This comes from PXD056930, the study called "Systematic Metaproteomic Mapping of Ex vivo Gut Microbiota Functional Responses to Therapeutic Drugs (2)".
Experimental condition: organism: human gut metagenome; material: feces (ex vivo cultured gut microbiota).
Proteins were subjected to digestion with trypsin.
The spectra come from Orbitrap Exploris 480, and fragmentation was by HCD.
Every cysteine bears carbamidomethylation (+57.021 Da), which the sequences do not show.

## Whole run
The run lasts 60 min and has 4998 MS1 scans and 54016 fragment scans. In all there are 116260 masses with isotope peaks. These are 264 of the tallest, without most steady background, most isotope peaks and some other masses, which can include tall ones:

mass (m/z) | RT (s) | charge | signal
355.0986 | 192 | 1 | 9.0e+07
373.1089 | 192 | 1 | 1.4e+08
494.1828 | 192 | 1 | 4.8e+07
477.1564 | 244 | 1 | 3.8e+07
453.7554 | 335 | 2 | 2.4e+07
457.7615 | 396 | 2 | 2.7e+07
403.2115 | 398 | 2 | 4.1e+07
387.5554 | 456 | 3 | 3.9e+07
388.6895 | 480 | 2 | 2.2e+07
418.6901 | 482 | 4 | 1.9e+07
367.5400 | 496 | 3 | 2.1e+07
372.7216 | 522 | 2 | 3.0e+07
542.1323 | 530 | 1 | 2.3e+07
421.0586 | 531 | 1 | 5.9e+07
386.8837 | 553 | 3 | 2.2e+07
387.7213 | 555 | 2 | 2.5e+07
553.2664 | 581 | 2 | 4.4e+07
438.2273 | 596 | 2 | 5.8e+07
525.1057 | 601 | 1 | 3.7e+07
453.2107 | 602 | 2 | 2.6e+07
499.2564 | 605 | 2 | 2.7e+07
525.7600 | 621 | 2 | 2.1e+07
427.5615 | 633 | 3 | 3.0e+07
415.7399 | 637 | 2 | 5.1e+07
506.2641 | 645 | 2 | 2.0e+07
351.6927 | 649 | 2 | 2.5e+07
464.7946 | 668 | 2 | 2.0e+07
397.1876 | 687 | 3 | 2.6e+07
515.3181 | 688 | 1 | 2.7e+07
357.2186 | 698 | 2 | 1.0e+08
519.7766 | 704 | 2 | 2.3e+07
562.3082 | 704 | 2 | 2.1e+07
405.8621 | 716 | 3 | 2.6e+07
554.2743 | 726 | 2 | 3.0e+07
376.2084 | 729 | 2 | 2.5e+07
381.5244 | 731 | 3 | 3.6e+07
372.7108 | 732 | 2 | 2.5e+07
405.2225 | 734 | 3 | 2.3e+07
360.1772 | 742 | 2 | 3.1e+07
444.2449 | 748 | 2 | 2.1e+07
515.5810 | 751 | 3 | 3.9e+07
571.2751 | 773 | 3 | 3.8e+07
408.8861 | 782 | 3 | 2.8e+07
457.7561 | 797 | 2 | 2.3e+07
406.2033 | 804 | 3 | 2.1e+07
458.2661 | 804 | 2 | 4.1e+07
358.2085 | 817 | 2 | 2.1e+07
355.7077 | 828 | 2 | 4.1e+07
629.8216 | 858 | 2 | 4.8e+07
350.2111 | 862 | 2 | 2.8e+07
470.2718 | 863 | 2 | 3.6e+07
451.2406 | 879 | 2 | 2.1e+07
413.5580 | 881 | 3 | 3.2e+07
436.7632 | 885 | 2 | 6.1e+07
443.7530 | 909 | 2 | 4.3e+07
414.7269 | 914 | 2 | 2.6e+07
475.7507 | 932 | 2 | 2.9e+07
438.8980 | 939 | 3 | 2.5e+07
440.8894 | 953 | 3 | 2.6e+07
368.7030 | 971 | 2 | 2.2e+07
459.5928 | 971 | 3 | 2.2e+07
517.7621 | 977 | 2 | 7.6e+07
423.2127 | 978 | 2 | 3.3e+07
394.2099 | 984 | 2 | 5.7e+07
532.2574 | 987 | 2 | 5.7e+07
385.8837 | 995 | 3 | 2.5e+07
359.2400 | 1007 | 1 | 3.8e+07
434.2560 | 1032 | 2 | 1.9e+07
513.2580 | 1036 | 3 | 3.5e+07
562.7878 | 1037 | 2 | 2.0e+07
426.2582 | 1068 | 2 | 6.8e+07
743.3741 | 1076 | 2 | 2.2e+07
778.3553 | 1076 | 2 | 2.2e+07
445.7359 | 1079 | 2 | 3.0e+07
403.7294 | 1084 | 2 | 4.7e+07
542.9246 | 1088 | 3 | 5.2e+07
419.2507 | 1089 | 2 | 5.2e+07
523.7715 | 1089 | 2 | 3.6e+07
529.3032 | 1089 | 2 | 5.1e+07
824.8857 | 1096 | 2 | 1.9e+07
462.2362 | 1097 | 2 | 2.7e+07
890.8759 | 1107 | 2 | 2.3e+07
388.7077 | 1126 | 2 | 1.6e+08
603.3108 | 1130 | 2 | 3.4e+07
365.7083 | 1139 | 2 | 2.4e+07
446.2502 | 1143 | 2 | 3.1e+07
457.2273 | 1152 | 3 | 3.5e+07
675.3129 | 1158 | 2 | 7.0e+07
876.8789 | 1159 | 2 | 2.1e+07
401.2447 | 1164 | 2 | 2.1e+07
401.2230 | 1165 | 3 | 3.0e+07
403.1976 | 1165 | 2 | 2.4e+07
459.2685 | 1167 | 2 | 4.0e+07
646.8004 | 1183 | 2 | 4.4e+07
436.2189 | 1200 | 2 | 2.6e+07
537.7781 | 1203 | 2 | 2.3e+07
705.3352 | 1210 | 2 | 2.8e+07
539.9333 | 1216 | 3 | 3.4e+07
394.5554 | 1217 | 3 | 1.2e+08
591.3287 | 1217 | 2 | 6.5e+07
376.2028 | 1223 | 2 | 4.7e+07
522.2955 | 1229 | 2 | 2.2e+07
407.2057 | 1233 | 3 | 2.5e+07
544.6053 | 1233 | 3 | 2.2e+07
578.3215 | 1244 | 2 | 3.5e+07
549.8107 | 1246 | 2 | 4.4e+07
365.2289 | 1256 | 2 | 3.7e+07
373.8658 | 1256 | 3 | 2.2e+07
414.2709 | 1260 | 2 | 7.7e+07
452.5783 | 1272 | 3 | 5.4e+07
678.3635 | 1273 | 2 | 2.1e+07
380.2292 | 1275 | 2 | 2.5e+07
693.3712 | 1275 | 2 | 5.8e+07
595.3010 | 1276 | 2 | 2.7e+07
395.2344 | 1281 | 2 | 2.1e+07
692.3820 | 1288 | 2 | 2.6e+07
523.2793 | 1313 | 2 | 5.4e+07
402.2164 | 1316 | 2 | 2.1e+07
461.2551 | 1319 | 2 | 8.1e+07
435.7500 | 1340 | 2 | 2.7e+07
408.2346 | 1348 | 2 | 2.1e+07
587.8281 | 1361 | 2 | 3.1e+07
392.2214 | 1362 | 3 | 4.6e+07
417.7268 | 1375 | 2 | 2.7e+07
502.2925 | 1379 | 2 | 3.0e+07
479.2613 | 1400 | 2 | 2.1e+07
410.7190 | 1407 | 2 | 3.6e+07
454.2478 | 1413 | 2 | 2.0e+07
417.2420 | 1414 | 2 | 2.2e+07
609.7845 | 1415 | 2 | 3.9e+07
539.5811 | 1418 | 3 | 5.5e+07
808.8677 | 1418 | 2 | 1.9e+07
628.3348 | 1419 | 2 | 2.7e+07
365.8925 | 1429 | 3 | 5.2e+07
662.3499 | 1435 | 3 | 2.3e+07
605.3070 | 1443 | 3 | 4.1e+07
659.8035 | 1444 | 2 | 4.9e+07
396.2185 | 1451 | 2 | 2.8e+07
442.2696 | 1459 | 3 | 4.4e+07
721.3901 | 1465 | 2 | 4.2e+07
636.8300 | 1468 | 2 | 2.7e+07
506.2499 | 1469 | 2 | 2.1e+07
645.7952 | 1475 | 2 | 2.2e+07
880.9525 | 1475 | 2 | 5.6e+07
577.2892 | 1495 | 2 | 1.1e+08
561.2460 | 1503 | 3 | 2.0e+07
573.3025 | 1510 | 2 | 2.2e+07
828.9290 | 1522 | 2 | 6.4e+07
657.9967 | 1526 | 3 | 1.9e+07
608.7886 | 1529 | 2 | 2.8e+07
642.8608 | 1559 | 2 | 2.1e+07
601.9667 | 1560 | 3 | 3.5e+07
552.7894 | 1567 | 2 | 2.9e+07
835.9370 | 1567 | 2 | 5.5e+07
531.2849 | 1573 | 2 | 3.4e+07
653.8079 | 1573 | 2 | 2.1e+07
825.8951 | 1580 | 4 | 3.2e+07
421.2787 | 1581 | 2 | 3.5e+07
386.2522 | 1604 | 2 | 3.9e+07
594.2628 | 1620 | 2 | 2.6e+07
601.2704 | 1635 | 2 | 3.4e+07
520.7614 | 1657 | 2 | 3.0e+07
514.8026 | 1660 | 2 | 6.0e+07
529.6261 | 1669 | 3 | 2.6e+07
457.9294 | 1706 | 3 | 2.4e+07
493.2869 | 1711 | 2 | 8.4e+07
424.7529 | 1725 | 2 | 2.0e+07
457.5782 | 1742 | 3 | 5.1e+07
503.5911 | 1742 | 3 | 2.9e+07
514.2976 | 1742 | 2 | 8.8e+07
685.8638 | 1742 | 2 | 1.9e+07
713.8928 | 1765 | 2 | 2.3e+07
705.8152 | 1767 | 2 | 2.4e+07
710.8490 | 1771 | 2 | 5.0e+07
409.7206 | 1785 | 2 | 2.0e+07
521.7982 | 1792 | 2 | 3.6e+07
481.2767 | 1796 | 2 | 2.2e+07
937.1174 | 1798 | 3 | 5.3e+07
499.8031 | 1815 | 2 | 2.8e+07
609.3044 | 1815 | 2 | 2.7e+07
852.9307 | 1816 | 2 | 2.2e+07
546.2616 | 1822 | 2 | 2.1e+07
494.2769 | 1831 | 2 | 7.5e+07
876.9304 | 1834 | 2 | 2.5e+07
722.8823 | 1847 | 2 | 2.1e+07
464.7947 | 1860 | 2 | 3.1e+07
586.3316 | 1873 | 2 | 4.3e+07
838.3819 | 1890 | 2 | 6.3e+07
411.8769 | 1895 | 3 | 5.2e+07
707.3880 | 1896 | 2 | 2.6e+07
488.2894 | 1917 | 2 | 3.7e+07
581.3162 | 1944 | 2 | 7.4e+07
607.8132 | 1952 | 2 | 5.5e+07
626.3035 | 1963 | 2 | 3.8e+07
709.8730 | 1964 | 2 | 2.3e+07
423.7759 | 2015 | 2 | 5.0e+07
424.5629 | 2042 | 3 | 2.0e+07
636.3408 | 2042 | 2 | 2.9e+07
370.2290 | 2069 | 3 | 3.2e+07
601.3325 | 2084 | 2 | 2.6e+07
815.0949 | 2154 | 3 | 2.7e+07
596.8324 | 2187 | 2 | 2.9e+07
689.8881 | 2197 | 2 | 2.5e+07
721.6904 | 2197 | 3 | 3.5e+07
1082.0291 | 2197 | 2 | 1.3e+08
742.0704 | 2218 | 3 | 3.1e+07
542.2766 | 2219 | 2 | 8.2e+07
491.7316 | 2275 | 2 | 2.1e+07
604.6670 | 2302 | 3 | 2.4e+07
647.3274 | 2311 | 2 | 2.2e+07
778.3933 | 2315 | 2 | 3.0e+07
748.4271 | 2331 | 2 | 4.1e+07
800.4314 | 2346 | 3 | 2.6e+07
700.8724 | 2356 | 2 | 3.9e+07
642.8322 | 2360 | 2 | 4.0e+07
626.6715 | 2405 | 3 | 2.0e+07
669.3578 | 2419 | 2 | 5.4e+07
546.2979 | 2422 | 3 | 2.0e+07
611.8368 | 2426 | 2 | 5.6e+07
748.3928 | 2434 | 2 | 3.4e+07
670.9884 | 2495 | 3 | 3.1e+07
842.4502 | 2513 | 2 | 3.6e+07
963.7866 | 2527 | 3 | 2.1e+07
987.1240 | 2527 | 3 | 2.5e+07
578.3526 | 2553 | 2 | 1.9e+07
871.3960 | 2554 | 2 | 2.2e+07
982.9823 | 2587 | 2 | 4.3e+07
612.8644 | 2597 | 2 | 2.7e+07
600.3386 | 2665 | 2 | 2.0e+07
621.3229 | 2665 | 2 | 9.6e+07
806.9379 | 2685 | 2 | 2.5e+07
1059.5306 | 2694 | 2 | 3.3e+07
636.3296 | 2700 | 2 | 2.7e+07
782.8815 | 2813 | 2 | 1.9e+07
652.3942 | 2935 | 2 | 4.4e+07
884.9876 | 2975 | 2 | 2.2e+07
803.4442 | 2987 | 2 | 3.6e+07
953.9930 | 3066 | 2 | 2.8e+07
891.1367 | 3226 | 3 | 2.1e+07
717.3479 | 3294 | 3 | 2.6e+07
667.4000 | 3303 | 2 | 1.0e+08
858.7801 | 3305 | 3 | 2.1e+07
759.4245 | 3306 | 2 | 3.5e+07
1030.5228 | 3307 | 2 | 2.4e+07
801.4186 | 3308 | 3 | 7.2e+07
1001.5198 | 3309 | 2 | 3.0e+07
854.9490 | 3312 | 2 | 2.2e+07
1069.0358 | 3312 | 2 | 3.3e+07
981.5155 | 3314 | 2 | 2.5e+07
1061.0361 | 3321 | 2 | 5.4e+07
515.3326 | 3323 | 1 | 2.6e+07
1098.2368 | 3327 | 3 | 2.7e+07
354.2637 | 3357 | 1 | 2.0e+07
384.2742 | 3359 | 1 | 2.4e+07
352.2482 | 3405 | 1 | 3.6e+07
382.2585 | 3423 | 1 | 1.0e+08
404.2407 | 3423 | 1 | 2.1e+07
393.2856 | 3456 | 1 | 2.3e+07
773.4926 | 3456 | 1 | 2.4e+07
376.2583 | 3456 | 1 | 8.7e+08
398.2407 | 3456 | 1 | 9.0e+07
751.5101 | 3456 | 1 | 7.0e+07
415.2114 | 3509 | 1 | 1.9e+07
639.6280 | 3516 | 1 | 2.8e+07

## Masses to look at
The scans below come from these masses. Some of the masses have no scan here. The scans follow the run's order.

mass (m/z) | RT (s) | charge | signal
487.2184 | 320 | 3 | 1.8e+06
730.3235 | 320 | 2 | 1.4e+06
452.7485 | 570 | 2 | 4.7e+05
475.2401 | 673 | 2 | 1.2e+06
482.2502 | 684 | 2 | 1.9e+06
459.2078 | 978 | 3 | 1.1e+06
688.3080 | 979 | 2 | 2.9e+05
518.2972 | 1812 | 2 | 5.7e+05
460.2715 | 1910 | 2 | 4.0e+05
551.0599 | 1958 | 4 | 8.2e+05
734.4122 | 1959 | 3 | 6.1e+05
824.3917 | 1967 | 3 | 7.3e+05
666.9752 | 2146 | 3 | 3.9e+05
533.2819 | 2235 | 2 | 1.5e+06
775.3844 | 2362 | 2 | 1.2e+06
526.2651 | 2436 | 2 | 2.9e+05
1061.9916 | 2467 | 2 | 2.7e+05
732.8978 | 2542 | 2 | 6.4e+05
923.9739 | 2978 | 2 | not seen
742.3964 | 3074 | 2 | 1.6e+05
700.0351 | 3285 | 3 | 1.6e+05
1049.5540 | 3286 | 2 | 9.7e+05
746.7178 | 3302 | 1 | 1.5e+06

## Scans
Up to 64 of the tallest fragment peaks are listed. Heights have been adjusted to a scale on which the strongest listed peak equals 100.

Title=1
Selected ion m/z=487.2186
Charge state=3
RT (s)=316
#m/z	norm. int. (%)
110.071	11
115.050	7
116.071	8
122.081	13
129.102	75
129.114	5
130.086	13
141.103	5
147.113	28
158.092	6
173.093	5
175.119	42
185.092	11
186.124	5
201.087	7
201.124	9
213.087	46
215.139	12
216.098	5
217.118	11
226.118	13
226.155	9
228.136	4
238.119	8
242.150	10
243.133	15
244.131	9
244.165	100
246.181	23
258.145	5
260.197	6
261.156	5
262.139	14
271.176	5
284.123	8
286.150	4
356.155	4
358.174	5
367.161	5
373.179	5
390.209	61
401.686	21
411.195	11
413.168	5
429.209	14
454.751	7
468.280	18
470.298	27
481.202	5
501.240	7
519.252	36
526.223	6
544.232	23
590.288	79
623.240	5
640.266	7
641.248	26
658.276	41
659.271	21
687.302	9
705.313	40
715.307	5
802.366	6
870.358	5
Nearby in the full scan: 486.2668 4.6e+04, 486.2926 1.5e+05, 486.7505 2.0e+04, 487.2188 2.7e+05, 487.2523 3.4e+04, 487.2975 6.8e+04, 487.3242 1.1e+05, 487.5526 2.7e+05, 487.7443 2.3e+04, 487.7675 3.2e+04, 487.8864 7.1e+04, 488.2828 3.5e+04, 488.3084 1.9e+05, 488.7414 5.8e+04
Rank 1: GGDKADNPDAESQR
Confidence in the match: secure
Peak labels: 590.288 y5 | 390.209 y3 | 213.087 internal PD | 175.119 y1 | 658.276 b7 | 705.313 y6 | 519.252 y4 | 641.248 b7-NH3 | 544.232 b6 | 401.686 y7++ | 429.209 b5 | 411.195 b5-H2O | 185.092 internal PD-CO | 244.131 internal DK | 687.302 y6-H2O | 284.123 internal PDA | 501.240 y4-H2O | 640.266 b7-H2O | 201.087 internal AE | 115.050 b2 | 158.092 y1-NH3 | 802.366 y7 | 526.223 b6-H2O | 129.114 immonium R | 216.098 internal SQ | 870.358 b9 | 413.168 internal PDAE | 173.093 internal AE-CO | 373.179 y3-NH3 | 358.174 b4 | 286.150 y2-NH3

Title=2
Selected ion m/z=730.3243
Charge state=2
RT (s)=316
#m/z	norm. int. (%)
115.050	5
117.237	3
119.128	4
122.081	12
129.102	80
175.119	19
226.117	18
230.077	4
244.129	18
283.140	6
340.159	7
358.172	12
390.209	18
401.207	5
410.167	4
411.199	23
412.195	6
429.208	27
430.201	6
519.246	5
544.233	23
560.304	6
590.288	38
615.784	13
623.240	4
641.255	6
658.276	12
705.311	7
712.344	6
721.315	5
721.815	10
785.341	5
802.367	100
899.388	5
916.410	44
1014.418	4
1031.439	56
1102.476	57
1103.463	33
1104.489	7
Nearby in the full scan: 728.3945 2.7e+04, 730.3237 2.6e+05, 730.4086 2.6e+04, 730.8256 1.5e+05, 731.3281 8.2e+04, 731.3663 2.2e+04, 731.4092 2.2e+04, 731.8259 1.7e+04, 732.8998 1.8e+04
Same neutral mass as scan 1, at another charge and at about the same time. Recurring here: scan 1's b6, b7, y1, y3, y4, y5, y6 and y7.
Rank 1: GGDKADNPDAESQR
Confidence in the match: secure
Peak labels: 802.367 y7 | 1102.476 y10 | 1031.439 y9 | 916.410 y8 | 590.288 y5 | 429.208 b5 | 411.199 b5-H2O | 544.233 b6 | 175.119 y1 | 390.209 y3 | 244.129 internal DK | 615.784 y11++ | 658.276 b7 | 358.172 b4 | 721.815 precursor-NH3++ | 340.159 b4-H2O | 705.311 y6 | 641.255 b7-NH3 | 721.315 precursor-H2O++ | 519.246 y4 | 899.388 y8-NH3 | 785.341 y7-NH3 | 115.050 b2 | 1014.418 y9-NH3 | 230.077 b3

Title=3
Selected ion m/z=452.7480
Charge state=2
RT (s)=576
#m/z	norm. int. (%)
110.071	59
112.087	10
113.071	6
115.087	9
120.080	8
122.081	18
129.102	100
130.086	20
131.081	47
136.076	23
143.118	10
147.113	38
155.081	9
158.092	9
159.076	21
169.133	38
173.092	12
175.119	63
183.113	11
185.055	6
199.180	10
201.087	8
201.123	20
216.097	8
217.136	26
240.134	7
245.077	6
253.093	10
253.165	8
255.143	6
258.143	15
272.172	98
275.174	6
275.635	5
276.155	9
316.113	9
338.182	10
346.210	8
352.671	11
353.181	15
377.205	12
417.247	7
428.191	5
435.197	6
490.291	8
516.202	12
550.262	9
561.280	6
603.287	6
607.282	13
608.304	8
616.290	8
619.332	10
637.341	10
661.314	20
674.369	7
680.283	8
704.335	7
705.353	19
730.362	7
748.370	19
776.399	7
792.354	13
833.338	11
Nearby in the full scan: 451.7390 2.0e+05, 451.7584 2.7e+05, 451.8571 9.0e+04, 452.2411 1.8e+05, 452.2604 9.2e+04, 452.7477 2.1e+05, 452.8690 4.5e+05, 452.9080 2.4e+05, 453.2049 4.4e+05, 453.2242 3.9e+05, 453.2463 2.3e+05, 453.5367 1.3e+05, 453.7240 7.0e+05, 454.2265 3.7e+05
Rank 1: KAPFDQAK
Confidence in the match: probable
Peak labels: 129.102 y1-H2O | 147.113 y1 | 130.086 y1-NH3 | 201.123 y2-NH3 | 705.353 y6 | 353.181 y6++ | 183.113 b2-NH3 | 346.210 y3 | 120.080 immonium F | 608.304 y5 | 776.399 y7

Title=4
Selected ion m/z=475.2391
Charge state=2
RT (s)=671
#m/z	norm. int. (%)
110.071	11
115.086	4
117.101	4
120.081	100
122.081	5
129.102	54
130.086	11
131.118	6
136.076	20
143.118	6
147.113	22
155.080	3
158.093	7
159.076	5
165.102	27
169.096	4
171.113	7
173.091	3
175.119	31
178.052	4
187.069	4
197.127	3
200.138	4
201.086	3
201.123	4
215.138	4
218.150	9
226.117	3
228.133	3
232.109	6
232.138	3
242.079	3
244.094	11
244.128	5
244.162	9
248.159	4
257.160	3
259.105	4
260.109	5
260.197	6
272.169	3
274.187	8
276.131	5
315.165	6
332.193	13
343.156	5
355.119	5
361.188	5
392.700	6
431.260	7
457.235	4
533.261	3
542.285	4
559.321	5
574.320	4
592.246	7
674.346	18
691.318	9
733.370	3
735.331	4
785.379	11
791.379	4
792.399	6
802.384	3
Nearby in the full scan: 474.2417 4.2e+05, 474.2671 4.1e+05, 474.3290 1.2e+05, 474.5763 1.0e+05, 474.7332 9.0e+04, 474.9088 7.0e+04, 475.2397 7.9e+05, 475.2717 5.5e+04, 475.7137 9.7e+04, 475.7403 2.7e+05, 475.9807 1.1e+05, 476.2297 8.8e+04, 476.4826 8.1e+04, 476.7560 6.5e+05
Rank 1: FQDQVNAK
Confidence in the match: secure
Peak labels: 120.081 immonium F | 129.102 y1-H2O | 147.113 y1 | 674.346 y6 | 332.193 y3 | 785.379 y7-NH3 | 130.086 y1-NH3 | 218.150 y2 | 431.260 y4 | 392.700 y7-H2O++ | 315.165 y3-NH3 | 559.321 y5 | 276.131 b2 | 201.123 y2-NH3 | 259.105 b2-NH3 | 200.138 y2-H2O

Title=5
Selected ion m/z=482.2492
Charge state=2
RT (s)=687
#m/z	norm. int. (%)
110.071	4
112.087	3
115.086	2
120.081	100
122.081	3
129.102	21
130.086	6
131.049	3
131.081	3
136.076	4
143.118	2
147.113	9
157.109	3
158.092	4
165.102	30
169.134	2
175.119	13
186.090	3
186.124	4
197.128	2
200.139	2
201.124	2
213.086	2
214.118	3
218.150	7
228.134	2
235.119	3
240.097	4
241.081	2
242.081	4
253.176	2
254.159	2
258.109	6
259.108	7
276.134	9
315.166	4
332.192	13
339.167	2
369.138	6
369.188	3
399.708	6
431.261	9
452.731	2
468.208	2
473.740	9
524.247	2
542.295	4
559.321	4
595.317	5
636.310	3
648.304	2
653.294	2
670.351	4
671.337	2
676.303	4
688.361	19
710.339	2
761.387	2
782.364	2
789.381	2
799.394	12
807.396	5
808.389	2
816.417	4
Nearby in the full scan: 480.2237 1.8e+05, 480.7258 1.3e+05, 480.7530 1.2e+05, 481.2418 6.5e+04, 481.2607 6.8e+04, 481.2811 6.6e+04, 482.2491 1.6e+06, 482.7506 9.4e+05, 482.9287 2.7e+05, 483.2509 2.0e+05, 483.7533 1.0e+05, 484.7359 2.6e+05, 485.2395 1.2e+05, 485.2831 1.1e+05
Rank 1: none found

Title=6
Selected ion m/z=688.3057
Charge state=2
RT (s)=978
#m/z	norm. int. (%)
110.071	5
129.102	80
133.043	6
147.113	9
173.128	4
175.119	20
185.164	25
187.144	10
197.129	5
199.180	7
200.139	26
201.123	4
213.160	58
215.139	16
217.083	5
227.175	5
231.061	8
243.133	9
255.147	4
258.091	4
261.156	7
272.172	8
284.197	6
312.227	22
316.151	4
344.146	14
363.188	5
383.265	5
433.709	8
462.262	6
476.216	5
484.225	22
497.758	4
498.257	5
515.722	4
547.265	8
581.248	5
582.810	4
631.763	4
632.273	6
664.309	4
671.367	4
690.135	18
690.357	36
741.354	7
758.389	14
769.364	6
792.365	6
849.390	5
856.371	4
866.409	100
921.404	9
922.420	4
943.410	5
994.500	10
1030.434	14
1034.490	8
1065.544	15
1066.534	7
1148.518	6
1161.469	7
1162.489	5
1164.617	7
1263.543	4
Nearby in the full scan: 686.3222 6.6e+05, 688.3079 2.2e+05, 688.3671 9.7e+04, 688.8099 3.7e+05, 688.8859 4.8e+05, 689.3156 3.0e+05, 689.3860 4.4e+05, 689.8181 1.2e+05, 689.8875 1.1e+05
Rank 1: ITMSSDGHGSMPR
Confidence in the match: secure
Peak labels: 175.119 y1 | 215.139 b2 | 1030.434 y10 | 187.144 a2 | 272.172 y2 | 547.265 y5 | 741.354 y7 | 1161.469 y11 | 197.129 b2-H2O | 110.071 immonium H | 943.410 y9 | 581.248 y11++ | 515.722 y10++ | 856.371 y8 | 255.147 y2-NH3 | 631.763 y12++
Probable co-eluting peptide: VLVAKPGLDGHDR, charge 2, m/z 688.89; its peaks: 213.160 b2 | 312.227 b3 | 383.265 b4 | 484.225 y4 | 769.364 y7 | 866.409 y8 | 994.500 y9 | 1065.544 y10 | 1164.617 y11

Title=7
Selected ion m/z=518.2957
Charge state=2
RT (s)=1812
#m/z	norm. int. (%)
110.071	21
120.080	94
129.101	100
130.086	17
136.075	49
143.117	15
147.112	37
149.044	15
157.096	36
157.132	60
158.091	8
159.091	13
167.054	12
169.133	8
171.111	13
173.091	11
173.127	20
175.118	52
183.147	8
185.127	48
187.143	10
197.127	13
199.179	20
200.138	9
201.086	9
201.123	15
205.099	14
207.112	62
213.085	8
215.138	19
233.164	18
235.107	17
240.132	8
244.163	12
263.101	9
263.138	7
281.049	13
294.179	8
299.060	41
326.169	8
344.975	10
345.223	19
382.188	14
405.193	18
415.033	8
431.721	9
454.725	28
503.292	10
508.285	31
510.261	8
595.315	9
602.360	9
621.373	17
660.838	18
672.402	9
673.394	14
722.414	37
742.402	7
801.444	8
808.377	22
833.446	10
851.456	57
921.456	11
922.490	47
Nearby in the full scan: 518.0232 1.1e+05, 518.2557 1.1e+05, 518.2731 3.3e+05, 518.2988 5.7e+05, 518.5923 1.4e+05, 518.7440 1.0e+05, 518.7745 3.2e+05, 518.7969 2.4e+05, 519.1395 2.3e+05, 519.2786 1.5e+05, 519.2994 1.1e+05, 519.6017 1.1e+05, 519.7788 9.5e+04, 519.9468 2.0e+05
Rank 1: LAETLYGIR
Confidence in the match: secure
Peak labels: 157.132 a2 | 851.456 y7 | 175.118 y1 | 136.075 immonium Y | 185.127 b2 | 922.490 y8 | 722.414 y6 | 508.285 y4 | 345.223 y3 | 621.373 y5 | 833.446 y7-H2O | 158.091 y1-NH3

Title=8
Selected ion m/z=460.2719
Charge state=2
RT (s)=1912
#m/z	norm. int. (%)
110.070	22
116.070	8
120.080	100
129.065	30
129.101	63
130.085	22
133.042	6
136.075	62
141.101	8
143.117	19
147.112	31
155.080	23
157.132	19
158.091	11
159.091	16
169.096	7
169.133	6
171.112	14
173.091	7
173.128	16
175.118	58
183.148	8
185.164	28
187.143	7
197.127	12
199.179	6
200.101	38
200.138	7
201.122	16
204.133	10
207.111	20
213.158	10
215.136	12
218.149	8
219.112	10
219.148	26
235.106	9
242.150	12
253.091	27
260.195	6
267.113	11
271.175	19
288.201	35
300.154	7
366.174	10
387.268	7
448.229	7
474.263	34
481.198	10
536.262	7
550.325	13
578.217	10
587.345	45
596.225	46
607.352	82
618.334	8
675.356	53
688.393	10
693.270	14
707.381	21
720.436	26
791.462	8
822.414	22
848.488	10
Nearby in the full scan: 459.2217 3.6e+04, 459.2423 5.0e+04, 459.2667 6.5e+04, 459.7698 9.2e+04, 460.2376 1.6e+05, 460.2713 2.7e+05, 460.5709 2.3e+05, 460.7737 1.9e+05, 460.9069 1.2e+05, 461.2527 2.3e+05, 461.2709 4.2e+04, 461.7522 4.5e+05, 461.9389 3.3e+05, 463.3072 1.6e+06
Rank 1: AGALGYVLR
Confidence in the match: secure
Peak labels: 607.352 y5 | 136.075 immonium Y | 175.118 y1 | 200.101 b3 | 288.201 y2 | 129.065 b2 | 720.436 y6 | 271.175 y2-NH3 | 550.325 y4 | 242.150 internal GAL | 158.091 y1-NH3 | 848.488 y8 | 387.268 y3
Probable co-eluting peptide: DHLDDPVIGELR, charge 3, m/z 460.24; its peaks: 253.091 b2 | 366.174 b3 | 474.263 y4 | 481.198 b4 | 587.345 y5 | 596.225 b5

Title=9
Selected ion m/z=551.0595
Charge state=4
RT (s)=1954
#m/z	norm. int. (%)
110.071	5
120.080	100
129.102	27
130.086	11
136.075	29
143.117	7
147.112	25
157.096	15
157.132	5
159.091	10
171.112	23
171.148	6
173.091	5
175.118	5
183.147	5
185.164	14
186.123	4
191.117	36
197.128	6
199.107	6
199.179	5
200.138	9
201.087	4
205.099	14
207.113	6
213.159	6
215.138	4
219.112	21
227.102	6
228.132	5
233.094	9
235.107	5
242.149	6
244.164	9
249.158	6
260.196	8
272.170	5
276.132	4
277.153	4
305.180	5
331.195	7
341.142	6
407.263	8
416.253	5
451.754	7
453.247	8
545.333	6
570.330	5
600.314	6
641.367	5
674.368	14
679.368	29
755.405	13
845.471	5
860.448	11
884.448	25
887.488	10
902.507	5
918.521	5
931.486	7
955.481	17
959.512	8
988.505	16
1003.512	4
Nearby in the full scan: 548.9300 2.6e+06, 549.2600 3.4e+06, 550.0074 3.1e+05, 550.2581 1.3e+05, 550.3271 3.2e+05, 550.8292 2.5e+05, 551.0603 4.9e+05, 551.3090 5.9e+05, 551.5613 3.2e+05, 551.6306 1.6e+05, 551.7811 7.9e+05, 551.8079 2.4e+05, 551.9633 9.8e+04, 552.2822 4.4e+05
Rank 1: FQQTILLPENVEKDKISAK
Confidence in the match: probable
Peak labels: 120.080 immonium F | 679.368 y12++ | 129.102 y1-H2O | 147.112 y1 | 130.086 y1-NH3 | 200.138 y2-H2O | 453.247 y12+++ | 331.195 y6++ | 600.314 b5-H2O | 341.142 internal PEN | 305.180 y3 | 918.521 y8 | 276.132 b2

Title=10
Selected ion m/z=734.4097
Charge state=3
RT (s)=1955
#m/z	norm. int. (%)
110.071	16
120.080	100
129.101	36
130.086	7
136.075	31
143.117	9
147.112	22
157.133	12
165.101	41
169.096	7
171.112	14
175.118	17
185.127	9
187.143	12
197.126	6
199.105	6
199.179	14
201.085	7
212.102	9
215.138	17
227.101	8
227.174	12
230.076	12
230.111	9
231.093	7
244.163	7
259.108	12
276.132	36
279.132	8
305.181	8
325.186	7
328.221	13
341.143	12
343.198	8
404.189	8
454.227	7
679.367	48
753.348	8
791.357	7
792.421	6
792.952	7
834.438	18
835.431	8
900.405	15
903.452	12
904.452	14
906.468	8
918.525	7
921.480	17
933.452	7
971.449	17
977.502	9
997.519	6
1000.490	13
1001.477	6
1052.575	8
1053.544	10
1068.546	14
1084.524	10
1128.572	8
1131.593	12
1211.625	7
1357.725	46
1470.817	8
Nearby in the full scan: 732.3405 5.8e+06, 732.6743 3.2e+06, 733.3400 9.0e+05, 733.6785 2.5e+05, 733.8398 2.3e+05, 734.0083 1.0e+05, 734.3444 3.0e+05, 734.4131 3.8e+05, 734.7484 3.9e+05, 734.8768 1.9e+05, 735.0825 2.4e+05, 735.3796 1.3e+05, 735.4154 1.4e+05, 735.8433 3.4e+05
The same neutral mass as scan 9, at another charge and at about the same time. Recurring here: that scan's b2, y1, y3, y8 and y12++.
Rank 1: FQQTILLPENVEKDKISAK
Confidence in the match: probable
Peak labels: 120.080 immonium F | 679.367 y12++ | 1357.725 y12 | 129.101 y1-H2O | 276.132 b2 | 147.112 y1 | 328.221 internal TIL | 341.143 internal PEN | 259.108 b2-NH3 | 1053.544 b9-NH3 | 1052.575 b9-H2O | 404.189 b3 | 343.198 internal QTI | 1470.817 y13 | 305.181 y3 | 454.227 internal LPEN | 325.186 internal QTI-H2O | 918.525 y8 | 130.086 y1-NH3

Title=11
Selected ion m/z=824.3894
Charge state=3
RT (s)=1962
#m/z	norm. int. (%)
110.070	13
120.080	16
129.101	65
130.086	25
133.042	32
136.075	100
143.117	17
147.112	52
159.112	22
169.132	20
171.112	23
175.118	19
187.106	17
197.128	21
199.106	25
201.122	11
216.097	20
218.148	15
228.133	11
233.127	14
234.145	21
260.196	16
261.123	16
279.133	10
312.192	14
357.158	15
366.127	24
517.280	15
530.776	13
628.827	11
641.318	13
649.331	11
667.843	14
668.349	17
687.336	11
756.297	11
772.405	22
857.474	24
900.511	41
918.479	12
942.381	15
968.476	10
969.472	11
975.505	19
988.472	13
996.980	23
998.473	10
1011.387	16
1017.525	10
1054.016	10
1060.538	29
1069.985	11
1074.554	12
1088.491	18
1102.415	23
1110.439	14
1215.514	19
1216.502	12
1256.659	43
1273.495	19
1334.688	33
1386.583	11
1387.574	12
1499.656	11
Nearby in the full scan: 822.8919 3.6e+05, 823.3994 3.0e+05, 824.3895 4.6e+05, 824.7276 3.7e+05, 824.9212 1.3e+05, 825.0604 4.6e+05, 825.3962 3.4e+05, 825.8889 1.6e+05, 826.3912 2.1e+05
Rank 1: SVCIHCGQCIPVCPTNSLQIK
Confidence in the match: probable
Peak labels: 129.101 y1-H2O | 147.112 y1 | 1256.659 y11 | 900.511 y8 | 133.042 immonium C(cam) | 1060.538 y9 | 130.086 y1-NH3 | 1102.415 b9 | 159.112 a2 | 1215.514 b10 | 187.106 b2 | 260.196 y2 | 357.158 internal PVC | 942.381 b8 | 530.776 y9++ | 110.070 immonium H | 641.318 internal PTNSLQ | 628.827 y11++ | 1054.016 y18-H2O++

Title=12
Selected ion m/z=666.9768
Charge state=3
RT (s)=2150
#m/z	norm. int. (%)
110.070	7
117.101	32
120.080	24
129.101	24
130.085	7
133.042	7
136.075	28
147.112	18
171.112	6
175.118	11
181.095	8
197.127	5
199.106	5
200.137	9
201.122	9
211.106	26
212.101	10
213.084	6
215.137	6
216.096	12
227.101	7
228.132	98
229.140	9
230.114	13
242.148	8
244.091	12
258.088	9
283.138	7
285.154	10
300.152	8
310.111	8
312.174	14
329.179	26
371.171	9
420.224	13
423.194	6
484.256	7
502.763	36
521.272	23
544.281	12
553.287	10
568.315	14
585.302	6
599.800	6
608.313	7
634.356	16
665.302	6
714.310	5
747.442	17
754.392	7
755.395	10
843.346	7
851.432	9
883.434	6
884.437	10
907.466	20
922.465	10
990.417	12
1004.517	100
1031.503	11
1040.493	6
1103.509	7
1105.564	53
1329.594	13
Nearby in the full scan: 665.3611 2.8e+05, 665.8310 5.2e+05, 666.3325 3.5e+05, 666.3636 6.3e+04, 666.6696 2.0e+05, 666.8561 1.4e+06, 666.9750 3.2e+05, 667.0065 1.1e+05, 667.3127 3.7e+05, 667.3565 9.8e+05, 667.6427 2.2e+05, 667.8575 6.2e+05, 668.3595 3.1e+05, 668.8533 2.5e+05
Rank 1: NEAGLNAPEIFEADTDHR
Confidence in the match: probable
Peak labels: 120.080 immonium F | 312.174 y2 | 1329.594 y11 | 990.417 y8 | 244.091 b2 | 216.096 a2 | 175.118 y1 | 110.070 immonium H | 1103.509 y9 | 843.346 y7 | 665.302 y11++ | 714.310 y6
Probable co-eluting peptide: VQTPCLLTCIK, charge 2, m/z 666.85; its peaks: 147.112 y1 | 228.132 b2 | 329.179 b3 | 420.224 y3 | 521.272 y4 | 634.356 y5 | 907.466 y7 | 1004.517 y8 | 1105.564 y9

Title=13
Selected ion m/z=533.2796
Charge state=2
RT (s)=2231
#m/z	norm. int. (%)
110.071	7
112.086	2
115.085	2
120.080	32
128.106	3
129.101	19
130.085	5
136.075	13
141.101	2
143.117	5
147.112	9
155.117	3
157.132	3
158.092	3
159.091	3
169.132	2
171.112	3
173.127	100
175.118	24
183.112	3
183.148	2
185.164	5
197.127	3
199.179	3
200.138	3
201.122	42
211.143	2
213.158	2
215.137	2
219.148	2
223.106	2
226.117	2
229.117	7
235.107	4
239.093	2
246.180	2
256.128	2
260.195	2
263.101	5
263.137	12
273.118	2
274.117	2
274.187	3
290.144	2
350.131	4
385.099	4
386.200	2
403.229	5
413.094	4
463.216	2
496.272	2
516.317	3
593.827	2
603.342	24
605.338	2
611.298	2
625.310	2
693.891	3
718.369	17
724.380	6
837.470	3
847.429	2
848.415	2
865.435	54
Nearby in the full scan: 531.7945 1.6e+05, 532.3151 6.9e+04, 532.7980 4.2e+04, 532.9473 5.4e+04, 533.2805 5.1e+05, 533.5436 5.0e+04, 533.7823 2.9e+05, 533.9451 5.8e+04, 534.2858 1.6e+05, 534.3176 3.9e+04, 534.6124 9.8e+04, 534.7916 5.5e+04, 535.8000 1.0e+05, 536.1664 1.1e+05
Rank 1: TVFDSIIDR
Confidence in the match: secure
Peak labels: 173.127 a2 | 865.435 y7 | 201.122 b2 | 120.080 immonium F | 175.118 y1 | 603.342 y5 | 718.369 y6 | 229.117 internal ID | 403.229 y3 | 263.101 internal FD | 235.107 internal FD-CO | 350.131 internal FDS | 183.112 b2-H2O | 158.092 y1-NH3 | 848.415 y7-NH3 | 847.429 y7-H2O | 273.118 y2-NH3 | 290.144 y2 | 386.200 y3-NH3 | 463.216 b4 | 112.086 immonium R-NH3

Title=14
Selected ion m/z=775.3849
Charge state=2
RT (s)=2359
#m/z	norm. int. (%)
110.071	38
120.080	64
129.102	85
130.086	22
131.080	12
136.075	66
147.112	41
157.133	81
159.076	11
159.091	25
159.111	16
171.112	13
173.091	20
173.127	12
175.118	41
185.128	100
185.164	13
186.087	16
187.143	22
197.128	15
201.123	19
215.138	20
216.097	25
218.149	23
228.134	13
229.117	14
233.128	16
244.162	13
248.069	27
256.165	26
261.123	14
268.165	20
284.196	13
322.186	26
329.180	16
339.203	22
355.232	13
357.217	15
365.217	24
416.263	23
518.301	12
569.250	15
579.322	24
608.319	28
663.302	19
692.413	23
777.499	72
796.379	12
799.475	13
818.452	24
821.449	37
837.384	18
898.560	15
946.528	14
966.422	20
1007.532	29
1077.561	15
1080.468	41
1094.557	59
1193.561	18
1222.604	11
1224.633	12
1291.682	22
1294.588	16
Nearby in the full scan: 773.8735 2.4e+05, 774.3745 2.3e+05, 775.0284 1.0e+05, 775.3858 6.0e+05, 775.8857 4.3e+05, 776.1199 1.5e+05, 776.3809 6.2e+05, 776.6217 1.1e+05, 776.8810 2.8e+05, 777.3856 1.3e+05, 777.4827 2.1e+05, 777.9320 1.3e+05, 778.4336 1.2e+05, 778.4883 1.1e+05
Rank 1: ALATLNENDGWFAK
Confidence in the match: secure
Peak labels: 185.128 b2 | 129.102 y1-H2O | 157.133 a2 | 120.080 immonium F | 147.112 y1 | 1080.468 y9 | 608.319 y5 | 256.165 b3 | 159.091 immonium W | 365.217 y3 | 218.149 y2 | 339.203 b4-H2O | 130.086 y1-NH3 | 966.422 y8 | 201.123 y2-NH3 | 1193.561 y10 | 837.384 y7 | 1294.588 y11 | 329.180 internal TLN | 357.217 b4
Probable co-eluting peptide: ASGGGQSWELYGALR, charge 2, m/z 776.38; its peaks: 159.076 b2 | 175.118 y1 | 216.097 b3 | 416.263 y4 | 579.322 y5 | 821.449 y7 | 1007.532 y8 | 1094.557 y9

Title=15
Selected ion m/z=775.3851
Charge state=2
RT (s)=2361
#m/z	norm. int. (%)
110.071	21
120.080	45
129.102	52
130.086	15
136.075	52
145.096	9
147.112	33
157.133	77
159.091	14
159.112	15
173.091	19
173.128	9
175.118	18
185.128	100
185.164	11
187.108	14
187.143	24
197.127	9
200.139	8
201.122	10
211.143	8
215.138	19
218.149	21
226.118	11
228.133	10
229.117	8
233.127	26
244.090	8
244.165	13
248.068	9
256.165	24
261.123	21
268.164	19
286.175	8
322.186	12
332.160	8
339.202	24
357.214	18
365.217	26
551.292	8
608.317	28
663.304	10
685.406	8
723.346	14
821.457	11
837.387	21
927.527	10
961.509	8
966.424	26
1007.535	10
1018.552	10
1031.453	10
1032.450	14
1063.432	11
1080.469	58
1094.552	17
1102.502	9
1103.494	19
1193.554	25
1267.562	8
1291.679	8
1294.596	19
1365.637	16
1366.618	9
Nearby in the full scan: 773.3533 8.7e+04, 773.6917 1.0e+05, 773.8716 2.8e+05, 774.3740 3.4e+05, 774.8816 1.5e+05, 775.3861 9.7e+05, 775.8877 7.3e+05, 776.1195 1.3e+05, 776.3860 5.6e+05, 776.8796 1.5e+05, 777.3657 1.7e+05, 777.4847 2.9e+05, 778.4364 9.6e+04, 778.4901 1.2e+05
The same precursor as scan 14 and at about the same time. Recurring here: that scan's y2, y3, y5, y7, y8, y9, y10 and y11.
Rank 1: ALATLNENDGWFAK
Confidence in the match: secure
Peak labels: 185.128 b2 | 157.133 a2 | 1080.469 y9 | 129.102 y1-H2O | 120.080 immonium F | 147.112 y1 | 608.317 y5 | 365.217 y3 | 966.424 y8 | 1193.554 y10 | 256.165 b3 | 187.143 internal TL-CO | 339.202 b4-H2O | 218.149 y2 | 837.387 y7 | 1294.596 y11 | 215.138 internal TL | 268.164 internal LAT-H2O | 173.091 internal AT | 357.214 b4 | 1365.637 y12 | 130.086 y1-NH3 | 159.091 immonium W | 723.346 y6 | 228.133 internal LN | 201.122 y2-NH3 | 145.096 internal AT-CO | 197.127 internal TL-H2O | 244.090 internal NE | 286.175 internal LAT | 200.139 y2-H2O | 551.292 y4

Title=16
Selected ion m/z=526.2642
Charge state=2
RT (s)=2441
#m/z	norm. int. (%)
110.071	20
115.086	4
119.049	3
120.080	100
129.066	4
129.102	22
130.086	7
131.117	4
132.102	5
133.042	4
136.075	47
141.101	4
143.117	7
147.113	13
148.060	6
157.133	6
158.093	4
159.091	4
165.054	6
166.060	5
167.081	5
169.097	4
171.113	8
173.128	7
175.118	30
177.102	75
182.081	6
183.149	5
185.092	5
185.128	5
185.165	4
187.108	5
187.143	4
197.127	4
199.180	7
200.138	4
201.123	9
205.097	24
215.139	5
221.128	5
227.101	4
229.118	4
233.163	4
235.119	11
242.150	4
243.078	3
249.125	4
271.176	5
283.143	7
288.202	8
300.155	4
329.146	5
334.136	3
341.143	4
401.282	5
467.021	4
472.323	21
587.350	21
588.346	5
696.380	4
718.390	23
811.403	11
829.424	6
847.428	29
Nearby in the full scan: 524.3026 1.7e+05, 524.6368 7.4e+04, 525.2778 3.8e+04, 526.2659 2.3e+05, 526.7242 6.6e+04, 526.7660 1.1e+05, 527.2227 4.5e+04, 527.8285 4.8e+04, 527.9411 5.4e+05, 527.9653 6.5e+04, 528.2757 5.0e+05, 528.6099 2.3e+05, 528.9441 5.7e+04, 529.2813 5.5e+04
Rank 1: GFEMDALIR
Confidence in the match: secure
Peak labels: 120.080 immonium F | 177.102 a2 | 175.118 y1 | 847.428 y7 | 205.097 b2 | 718.390 y6 | 587.350 y5 | 472.323 y4 | 288.202 y2 | 157.133 internal AL-CO | 829.424 y7-H2O | 271.176 y2-NH3 | 185.128 internal AL | 401.282 y3 | 300.155 internal DAL | 158.093 y1-NH3 | 334.136 b3

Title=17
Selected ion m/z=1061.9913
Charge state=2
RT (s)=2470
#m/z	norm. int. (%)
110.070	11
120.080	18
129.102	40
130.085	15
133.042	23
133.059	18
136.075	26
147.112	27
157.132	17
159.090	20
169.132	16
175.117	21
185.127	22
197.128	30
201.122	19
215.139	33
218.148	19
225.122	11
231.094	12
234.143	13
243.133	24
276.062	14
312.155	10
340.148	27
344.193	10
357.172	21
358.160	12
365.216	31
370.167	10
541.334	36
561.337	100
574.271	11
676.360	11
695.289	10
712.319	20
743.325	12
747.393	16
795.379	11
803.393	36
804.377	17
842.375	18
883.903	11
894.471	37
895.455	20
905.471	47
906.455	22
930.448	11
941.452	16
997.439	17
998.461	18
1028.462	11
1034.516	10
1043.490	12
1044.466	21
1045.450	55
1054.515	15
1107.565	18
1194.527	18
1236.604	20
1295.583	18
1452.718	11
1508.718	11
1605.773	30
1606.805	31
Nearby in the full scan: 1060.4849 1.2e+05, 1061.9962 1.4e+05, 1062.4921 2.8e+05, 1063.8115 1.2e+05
Rank 1: EIDCPGSQENVFADPVFAK
Confidence in the match: secure
Peak labels: 561.337 y5 | 129.102 y1-H2O | 894.471 y8 | 803.393 y15++ | 215.139 a2 | 365.216 y3 | 1605.773 y15 | 340.148 b3-H2O | 147.112 y1 | 243.133 b2 | 133.042 immonium C(cam) | 1236.604 y11 | 201.122 y2-NH3 | 218.148 y2 | 120.080 immonium F | 1107.565 y10 | 747.393 y7 | 130.085 y1-NH3 | 358.160 b3 | 225.122 b2-H2O | 676.360 y6 | 1508.718 y14 | 344.193 internal PVF | 312.155 internal DPV | 370.167 internal PGSQ

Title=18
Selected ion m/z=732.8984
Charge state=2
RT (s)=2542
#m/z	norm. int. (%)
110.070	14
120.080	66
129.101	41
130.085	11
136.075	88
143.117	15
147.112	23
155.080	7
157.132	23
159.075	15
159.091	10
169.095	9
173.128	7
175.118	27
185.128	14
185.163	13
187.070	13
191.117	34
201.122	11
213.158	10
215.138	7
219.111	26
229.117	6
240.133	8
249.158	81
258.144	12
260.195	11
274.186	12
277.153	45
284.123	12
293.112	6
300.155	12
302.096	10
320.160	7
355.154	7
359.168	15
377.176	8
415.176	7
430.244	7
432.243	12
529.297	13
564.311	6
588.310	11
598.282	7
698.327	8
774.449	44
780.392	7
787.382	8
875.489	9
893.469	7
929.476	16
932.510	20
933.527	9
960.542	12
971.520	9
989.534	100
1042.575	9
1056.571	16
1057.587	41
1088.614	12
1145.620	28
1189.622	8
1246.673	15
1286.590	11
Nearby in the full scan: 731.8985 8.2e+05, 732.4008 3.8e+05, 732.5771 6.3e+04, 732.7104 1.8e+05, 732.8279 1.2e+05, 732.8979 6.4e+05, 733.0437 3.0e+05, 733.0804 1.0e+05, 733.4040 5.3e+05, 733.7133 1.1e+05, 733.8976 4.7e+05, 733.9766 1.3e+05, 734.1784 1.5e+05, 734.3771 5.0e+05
Rank 1: AFTGVGGTPLFIER
Confidence in the match: secure
Peak labels: 989.534 y9 | 120.080 immonium F | 774.449 y6 | 191.117 a2 | 1145.620 y11 | 175.118 y1 | 219.111 b2 | 932.510 y8 | 359.168 b4-H2O | 1246.673 y12 | 1088.614 y10 | 258.144 internal TGV | 971.520 y9-H2O | 875.489 y7 | 377.176 b4 | 240.133 internal TGV-H2O | 320.160 b3 | 564.311 y4

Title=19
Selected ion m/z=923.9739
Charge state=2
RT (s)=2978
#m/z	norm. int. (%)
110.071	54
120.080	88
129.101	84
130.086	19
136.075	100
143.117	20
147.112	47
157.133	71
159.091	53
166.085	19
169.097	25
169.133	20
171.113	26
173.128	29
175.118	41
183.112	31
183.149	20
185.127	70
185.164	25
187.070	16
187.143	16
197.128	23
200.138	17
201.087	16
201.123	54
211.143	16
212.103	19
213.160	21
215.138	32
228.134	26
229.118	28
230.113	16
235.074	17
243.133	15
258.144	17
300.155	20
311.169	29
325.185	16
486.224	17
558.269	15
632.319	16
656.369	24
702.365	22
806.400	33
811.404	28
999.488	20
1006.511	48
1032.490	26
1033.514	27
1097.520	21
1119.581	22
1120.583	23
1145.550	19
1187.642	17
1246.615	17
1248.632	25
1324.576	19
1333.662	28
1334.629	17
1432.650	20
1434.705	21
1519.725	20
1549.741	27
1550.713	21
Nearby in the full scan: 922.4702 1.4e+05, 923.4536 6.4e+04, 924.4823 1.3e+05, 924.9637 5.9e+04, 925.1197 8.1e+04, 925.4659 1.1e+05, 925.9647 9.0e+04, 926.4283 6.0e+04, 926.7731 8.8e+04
Rank 1: AIIDGEEISLSTGDWLK
Confidence in the match: probable
Peak labels: 129.101 y1-H2O | 157.133 a2 | 185.127 b2 | 159.091 immonium W | 1006.511 y9 | 147.112 y1 | 806.400 y7 | 1549.741 y14 | 1248.632 y11 | 1434.705 y13 | 130.086 y1-NH3
Probable co-eluting peptide: VTQWSTLDWVEEVQK, charge 2, m/z 924.47; its peaks: 201.123 b2 | 632.319 y5 | 1032.490 y8 | 1333.662 y11 | 1519.725 y12

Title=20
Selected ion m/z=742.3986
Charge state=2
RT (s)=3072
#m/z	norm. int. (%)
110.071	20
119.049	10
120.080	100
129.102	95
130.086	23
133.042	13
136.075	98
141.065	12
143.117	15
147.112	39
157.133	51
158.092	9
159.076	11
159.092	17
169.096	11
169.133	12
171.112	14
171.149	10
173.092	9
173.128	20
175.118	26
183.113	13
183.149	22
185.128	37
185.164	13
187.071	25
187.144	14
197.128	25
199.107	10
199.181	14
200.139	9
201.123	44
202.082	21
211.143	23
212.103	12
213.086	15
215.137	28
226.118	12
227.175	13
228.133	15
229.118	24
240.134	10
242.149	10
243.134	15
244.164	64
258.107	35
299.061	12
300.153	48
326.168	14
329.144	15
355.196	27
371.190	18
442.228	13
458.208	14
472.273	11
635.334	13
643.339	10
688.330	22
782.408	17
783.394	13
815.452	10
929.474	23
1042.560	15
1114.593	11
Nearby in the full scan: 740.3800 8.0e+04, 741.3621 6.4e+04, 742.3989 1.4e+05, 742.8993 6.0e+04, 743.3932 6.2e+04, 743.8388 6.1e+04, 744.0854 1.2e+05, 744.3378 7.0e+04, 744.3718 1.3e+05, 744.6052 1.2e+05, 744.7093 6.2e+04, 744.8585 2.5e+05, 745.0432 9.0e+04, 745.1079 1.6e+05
Rank 1: LADAALFFYVEPK
Confidence in the match: secure
Peak labels: 120.080 immonium F | 136.075 immonium Y | 129.102 y1-H2O | 244.164 y2 | 157.133 a2 | 300.153 b3 | 201.123 internal VE-CO | 147.112 y1 | 185.128 b2 | 258.107 internal ADA | 355.196 y3-H2O | 187.071 internal AD | 229.118 internal VE | 130.086 y1-NH3 | 929.474 y7 | 371.190 b4 | 782.408 y6 | 329.144 internal ADAA | 1042.560 y8 | 458.208 internal FFY | 326.168 internal VEP | 635.334 y5 | 442.228 b5 | 159.076 internal AD-CO | 472.273 y4

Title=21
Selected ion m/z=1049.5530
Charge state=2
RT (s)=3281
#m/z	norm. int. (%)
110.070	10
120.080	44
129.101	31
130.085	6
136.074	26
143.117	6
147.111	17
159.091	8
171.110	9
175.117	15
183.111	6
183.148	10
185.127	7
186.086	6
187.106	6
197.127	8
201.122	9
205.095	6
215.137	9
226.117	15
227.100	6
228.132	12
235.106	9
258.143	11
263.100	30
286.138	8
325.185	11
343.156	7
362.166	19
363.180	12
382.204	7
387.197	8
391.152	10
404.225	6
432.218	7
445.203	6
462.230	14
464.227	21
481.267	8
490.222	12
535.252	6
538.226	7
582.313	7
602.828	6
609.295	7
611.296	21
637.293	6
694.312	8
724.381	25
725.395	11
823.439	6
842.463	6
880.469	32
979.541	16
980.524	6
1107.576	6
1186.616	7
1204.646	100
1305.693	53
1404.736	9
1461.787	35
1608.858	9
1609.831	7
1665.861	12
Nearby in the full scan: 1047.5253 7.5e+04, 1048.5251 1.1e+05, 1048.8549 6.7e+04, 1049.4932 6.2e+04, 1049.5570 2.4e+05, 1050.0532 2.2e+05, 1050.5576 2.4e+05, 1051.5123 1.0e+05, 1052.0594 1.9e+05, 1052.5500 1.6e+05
Rank 1: FDVAGFGVTPQVGVLFTSEK
Confidence in the match: probable
Peak labels: 1204.646 y11 | 1305.693 y12 | 120.080 immonium F | 1461.787 y14 | 880.469 y8 | 129.101 y1-H2O | 263.100 b2 | 724.381 y6 | 464.227 y4 | 611.296 y5 | 362.166 b3 | 147.111 y1 | 979.541 y9 | 226.117 internal PQ | 462.230 a5 | 1665.861 y16 | 490.222 b5 | 363.180 y3 | 228.132 internal QV | 258.143 y2-H2O | 325.185 internal PQV | 201.122 internal VT | 171.110 internal VA | 235.106 a2 | 1608.858 y15 | 694.312 b7 | 286.138 internal DVA | 343.156 internal DVAG | 382.204 internal PQVG | 609.295 a6 | 823.439 y7 | 637.293 b6 | 143.117 internal VA-CO | 130.085 y1-NH3 | 205.095 internal GF | 602.828 y11++ | 183.111 internal VT-H2O

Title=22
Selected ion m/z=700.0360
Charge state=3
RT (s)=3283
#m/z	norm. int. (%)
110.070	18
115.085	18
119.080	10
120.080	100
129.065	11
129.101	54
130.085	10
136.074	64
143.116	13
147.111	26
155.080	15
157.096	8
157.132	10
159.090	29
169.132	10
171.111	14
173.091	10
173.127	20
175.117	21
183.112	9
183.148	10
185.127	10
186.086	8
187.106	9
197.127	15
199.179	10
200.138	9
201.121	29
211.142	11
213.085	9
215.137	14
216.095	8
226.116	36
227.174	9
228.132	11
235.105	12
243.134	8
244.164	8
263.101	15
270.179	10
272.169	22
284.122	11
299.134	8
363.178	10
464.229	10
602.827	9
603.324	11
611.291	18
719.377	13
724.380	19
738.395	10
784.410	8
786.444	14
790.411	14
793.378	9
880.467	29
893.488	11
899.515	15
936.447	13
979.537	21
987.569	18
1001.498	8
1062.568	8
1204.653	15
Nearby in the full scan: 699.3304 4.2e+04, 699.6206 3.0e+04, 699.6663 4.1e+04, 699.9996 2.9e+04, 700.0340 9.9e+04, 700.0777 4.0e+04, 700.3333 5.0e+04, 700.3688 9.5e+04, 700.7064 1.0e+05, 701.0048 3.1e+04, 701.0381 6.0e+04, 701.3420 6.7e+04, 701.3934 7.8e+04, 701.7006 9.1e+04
Same neutral mass as scan 21, at another charge and at about the same time. Shared peaks include that scan's y3, y4, y5, y6, y8, y9, y11 and y11++.
Rank 1: FDVAGFGVTPQVGVLFTSEK
Confidence in the match: probable
Peak labels: 120.080 immonium F | 129.101 y1-H2O | 880.467 y8 | 147.111 y1 | 979.537 y9 | 724.380 y6 | 611.291 y5 | 263.101 b2 | 1204.653 y11 | 235.105 a2 | 228.132 internal VAG | 603.324 y11++ isotope | 130.085 y1-NH3 | 173.091 y3-H2O++ | 363.178 y3 | 464.229 y4 | 270.179 internal GVL | 793.378 b8 | 602.827 y11++

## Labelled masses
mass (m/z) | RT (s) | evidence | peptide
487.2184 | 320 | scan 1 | GGDKADNPDAESQR
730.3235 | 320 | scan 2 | GGDKADNPDAESQR
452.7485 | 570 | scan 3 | KAPFDQAK
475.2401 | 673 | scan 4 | FQDQVNAK
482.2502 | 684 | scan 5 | unlabelled
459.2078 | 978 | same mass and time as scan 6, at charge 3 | ITMSSDGHGSMPR
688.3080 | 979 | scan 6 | ITMSSDGHGSMPR
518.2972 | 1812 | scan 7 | LAETLYGIR
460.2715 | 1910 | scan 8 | AGALGYVLR
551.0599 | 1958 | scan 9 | FQQTILLPENVEKDKISAK
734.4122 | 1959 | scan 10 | FQQTILLPENVEKDKISAK
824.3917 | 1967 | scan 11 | SVCIHCGQCIPVCPTNSLQIK
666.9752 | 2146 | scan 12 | NEAGLNAPEIFEADTDHR
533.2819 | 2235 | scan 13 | TVFDSIIDR
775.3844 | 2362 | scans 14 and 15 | ALATLNENDGWFAK
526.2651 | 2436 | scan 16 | GFEMDALIR
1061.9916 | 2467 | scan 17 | EIDCPGSQENVFADPVFAK
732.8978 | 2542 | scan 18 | AFTGVGGTPLFIER
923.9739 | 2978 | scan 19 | AIIDGEEISLSTGDWLK
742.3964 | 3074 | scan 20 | LADAALFFYVEPK
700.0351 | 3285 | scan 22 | FDVAGFGVTPQVGVLFTSEK
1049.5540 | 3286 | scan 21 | FDVAGFGVTPQVGVLFTSEK
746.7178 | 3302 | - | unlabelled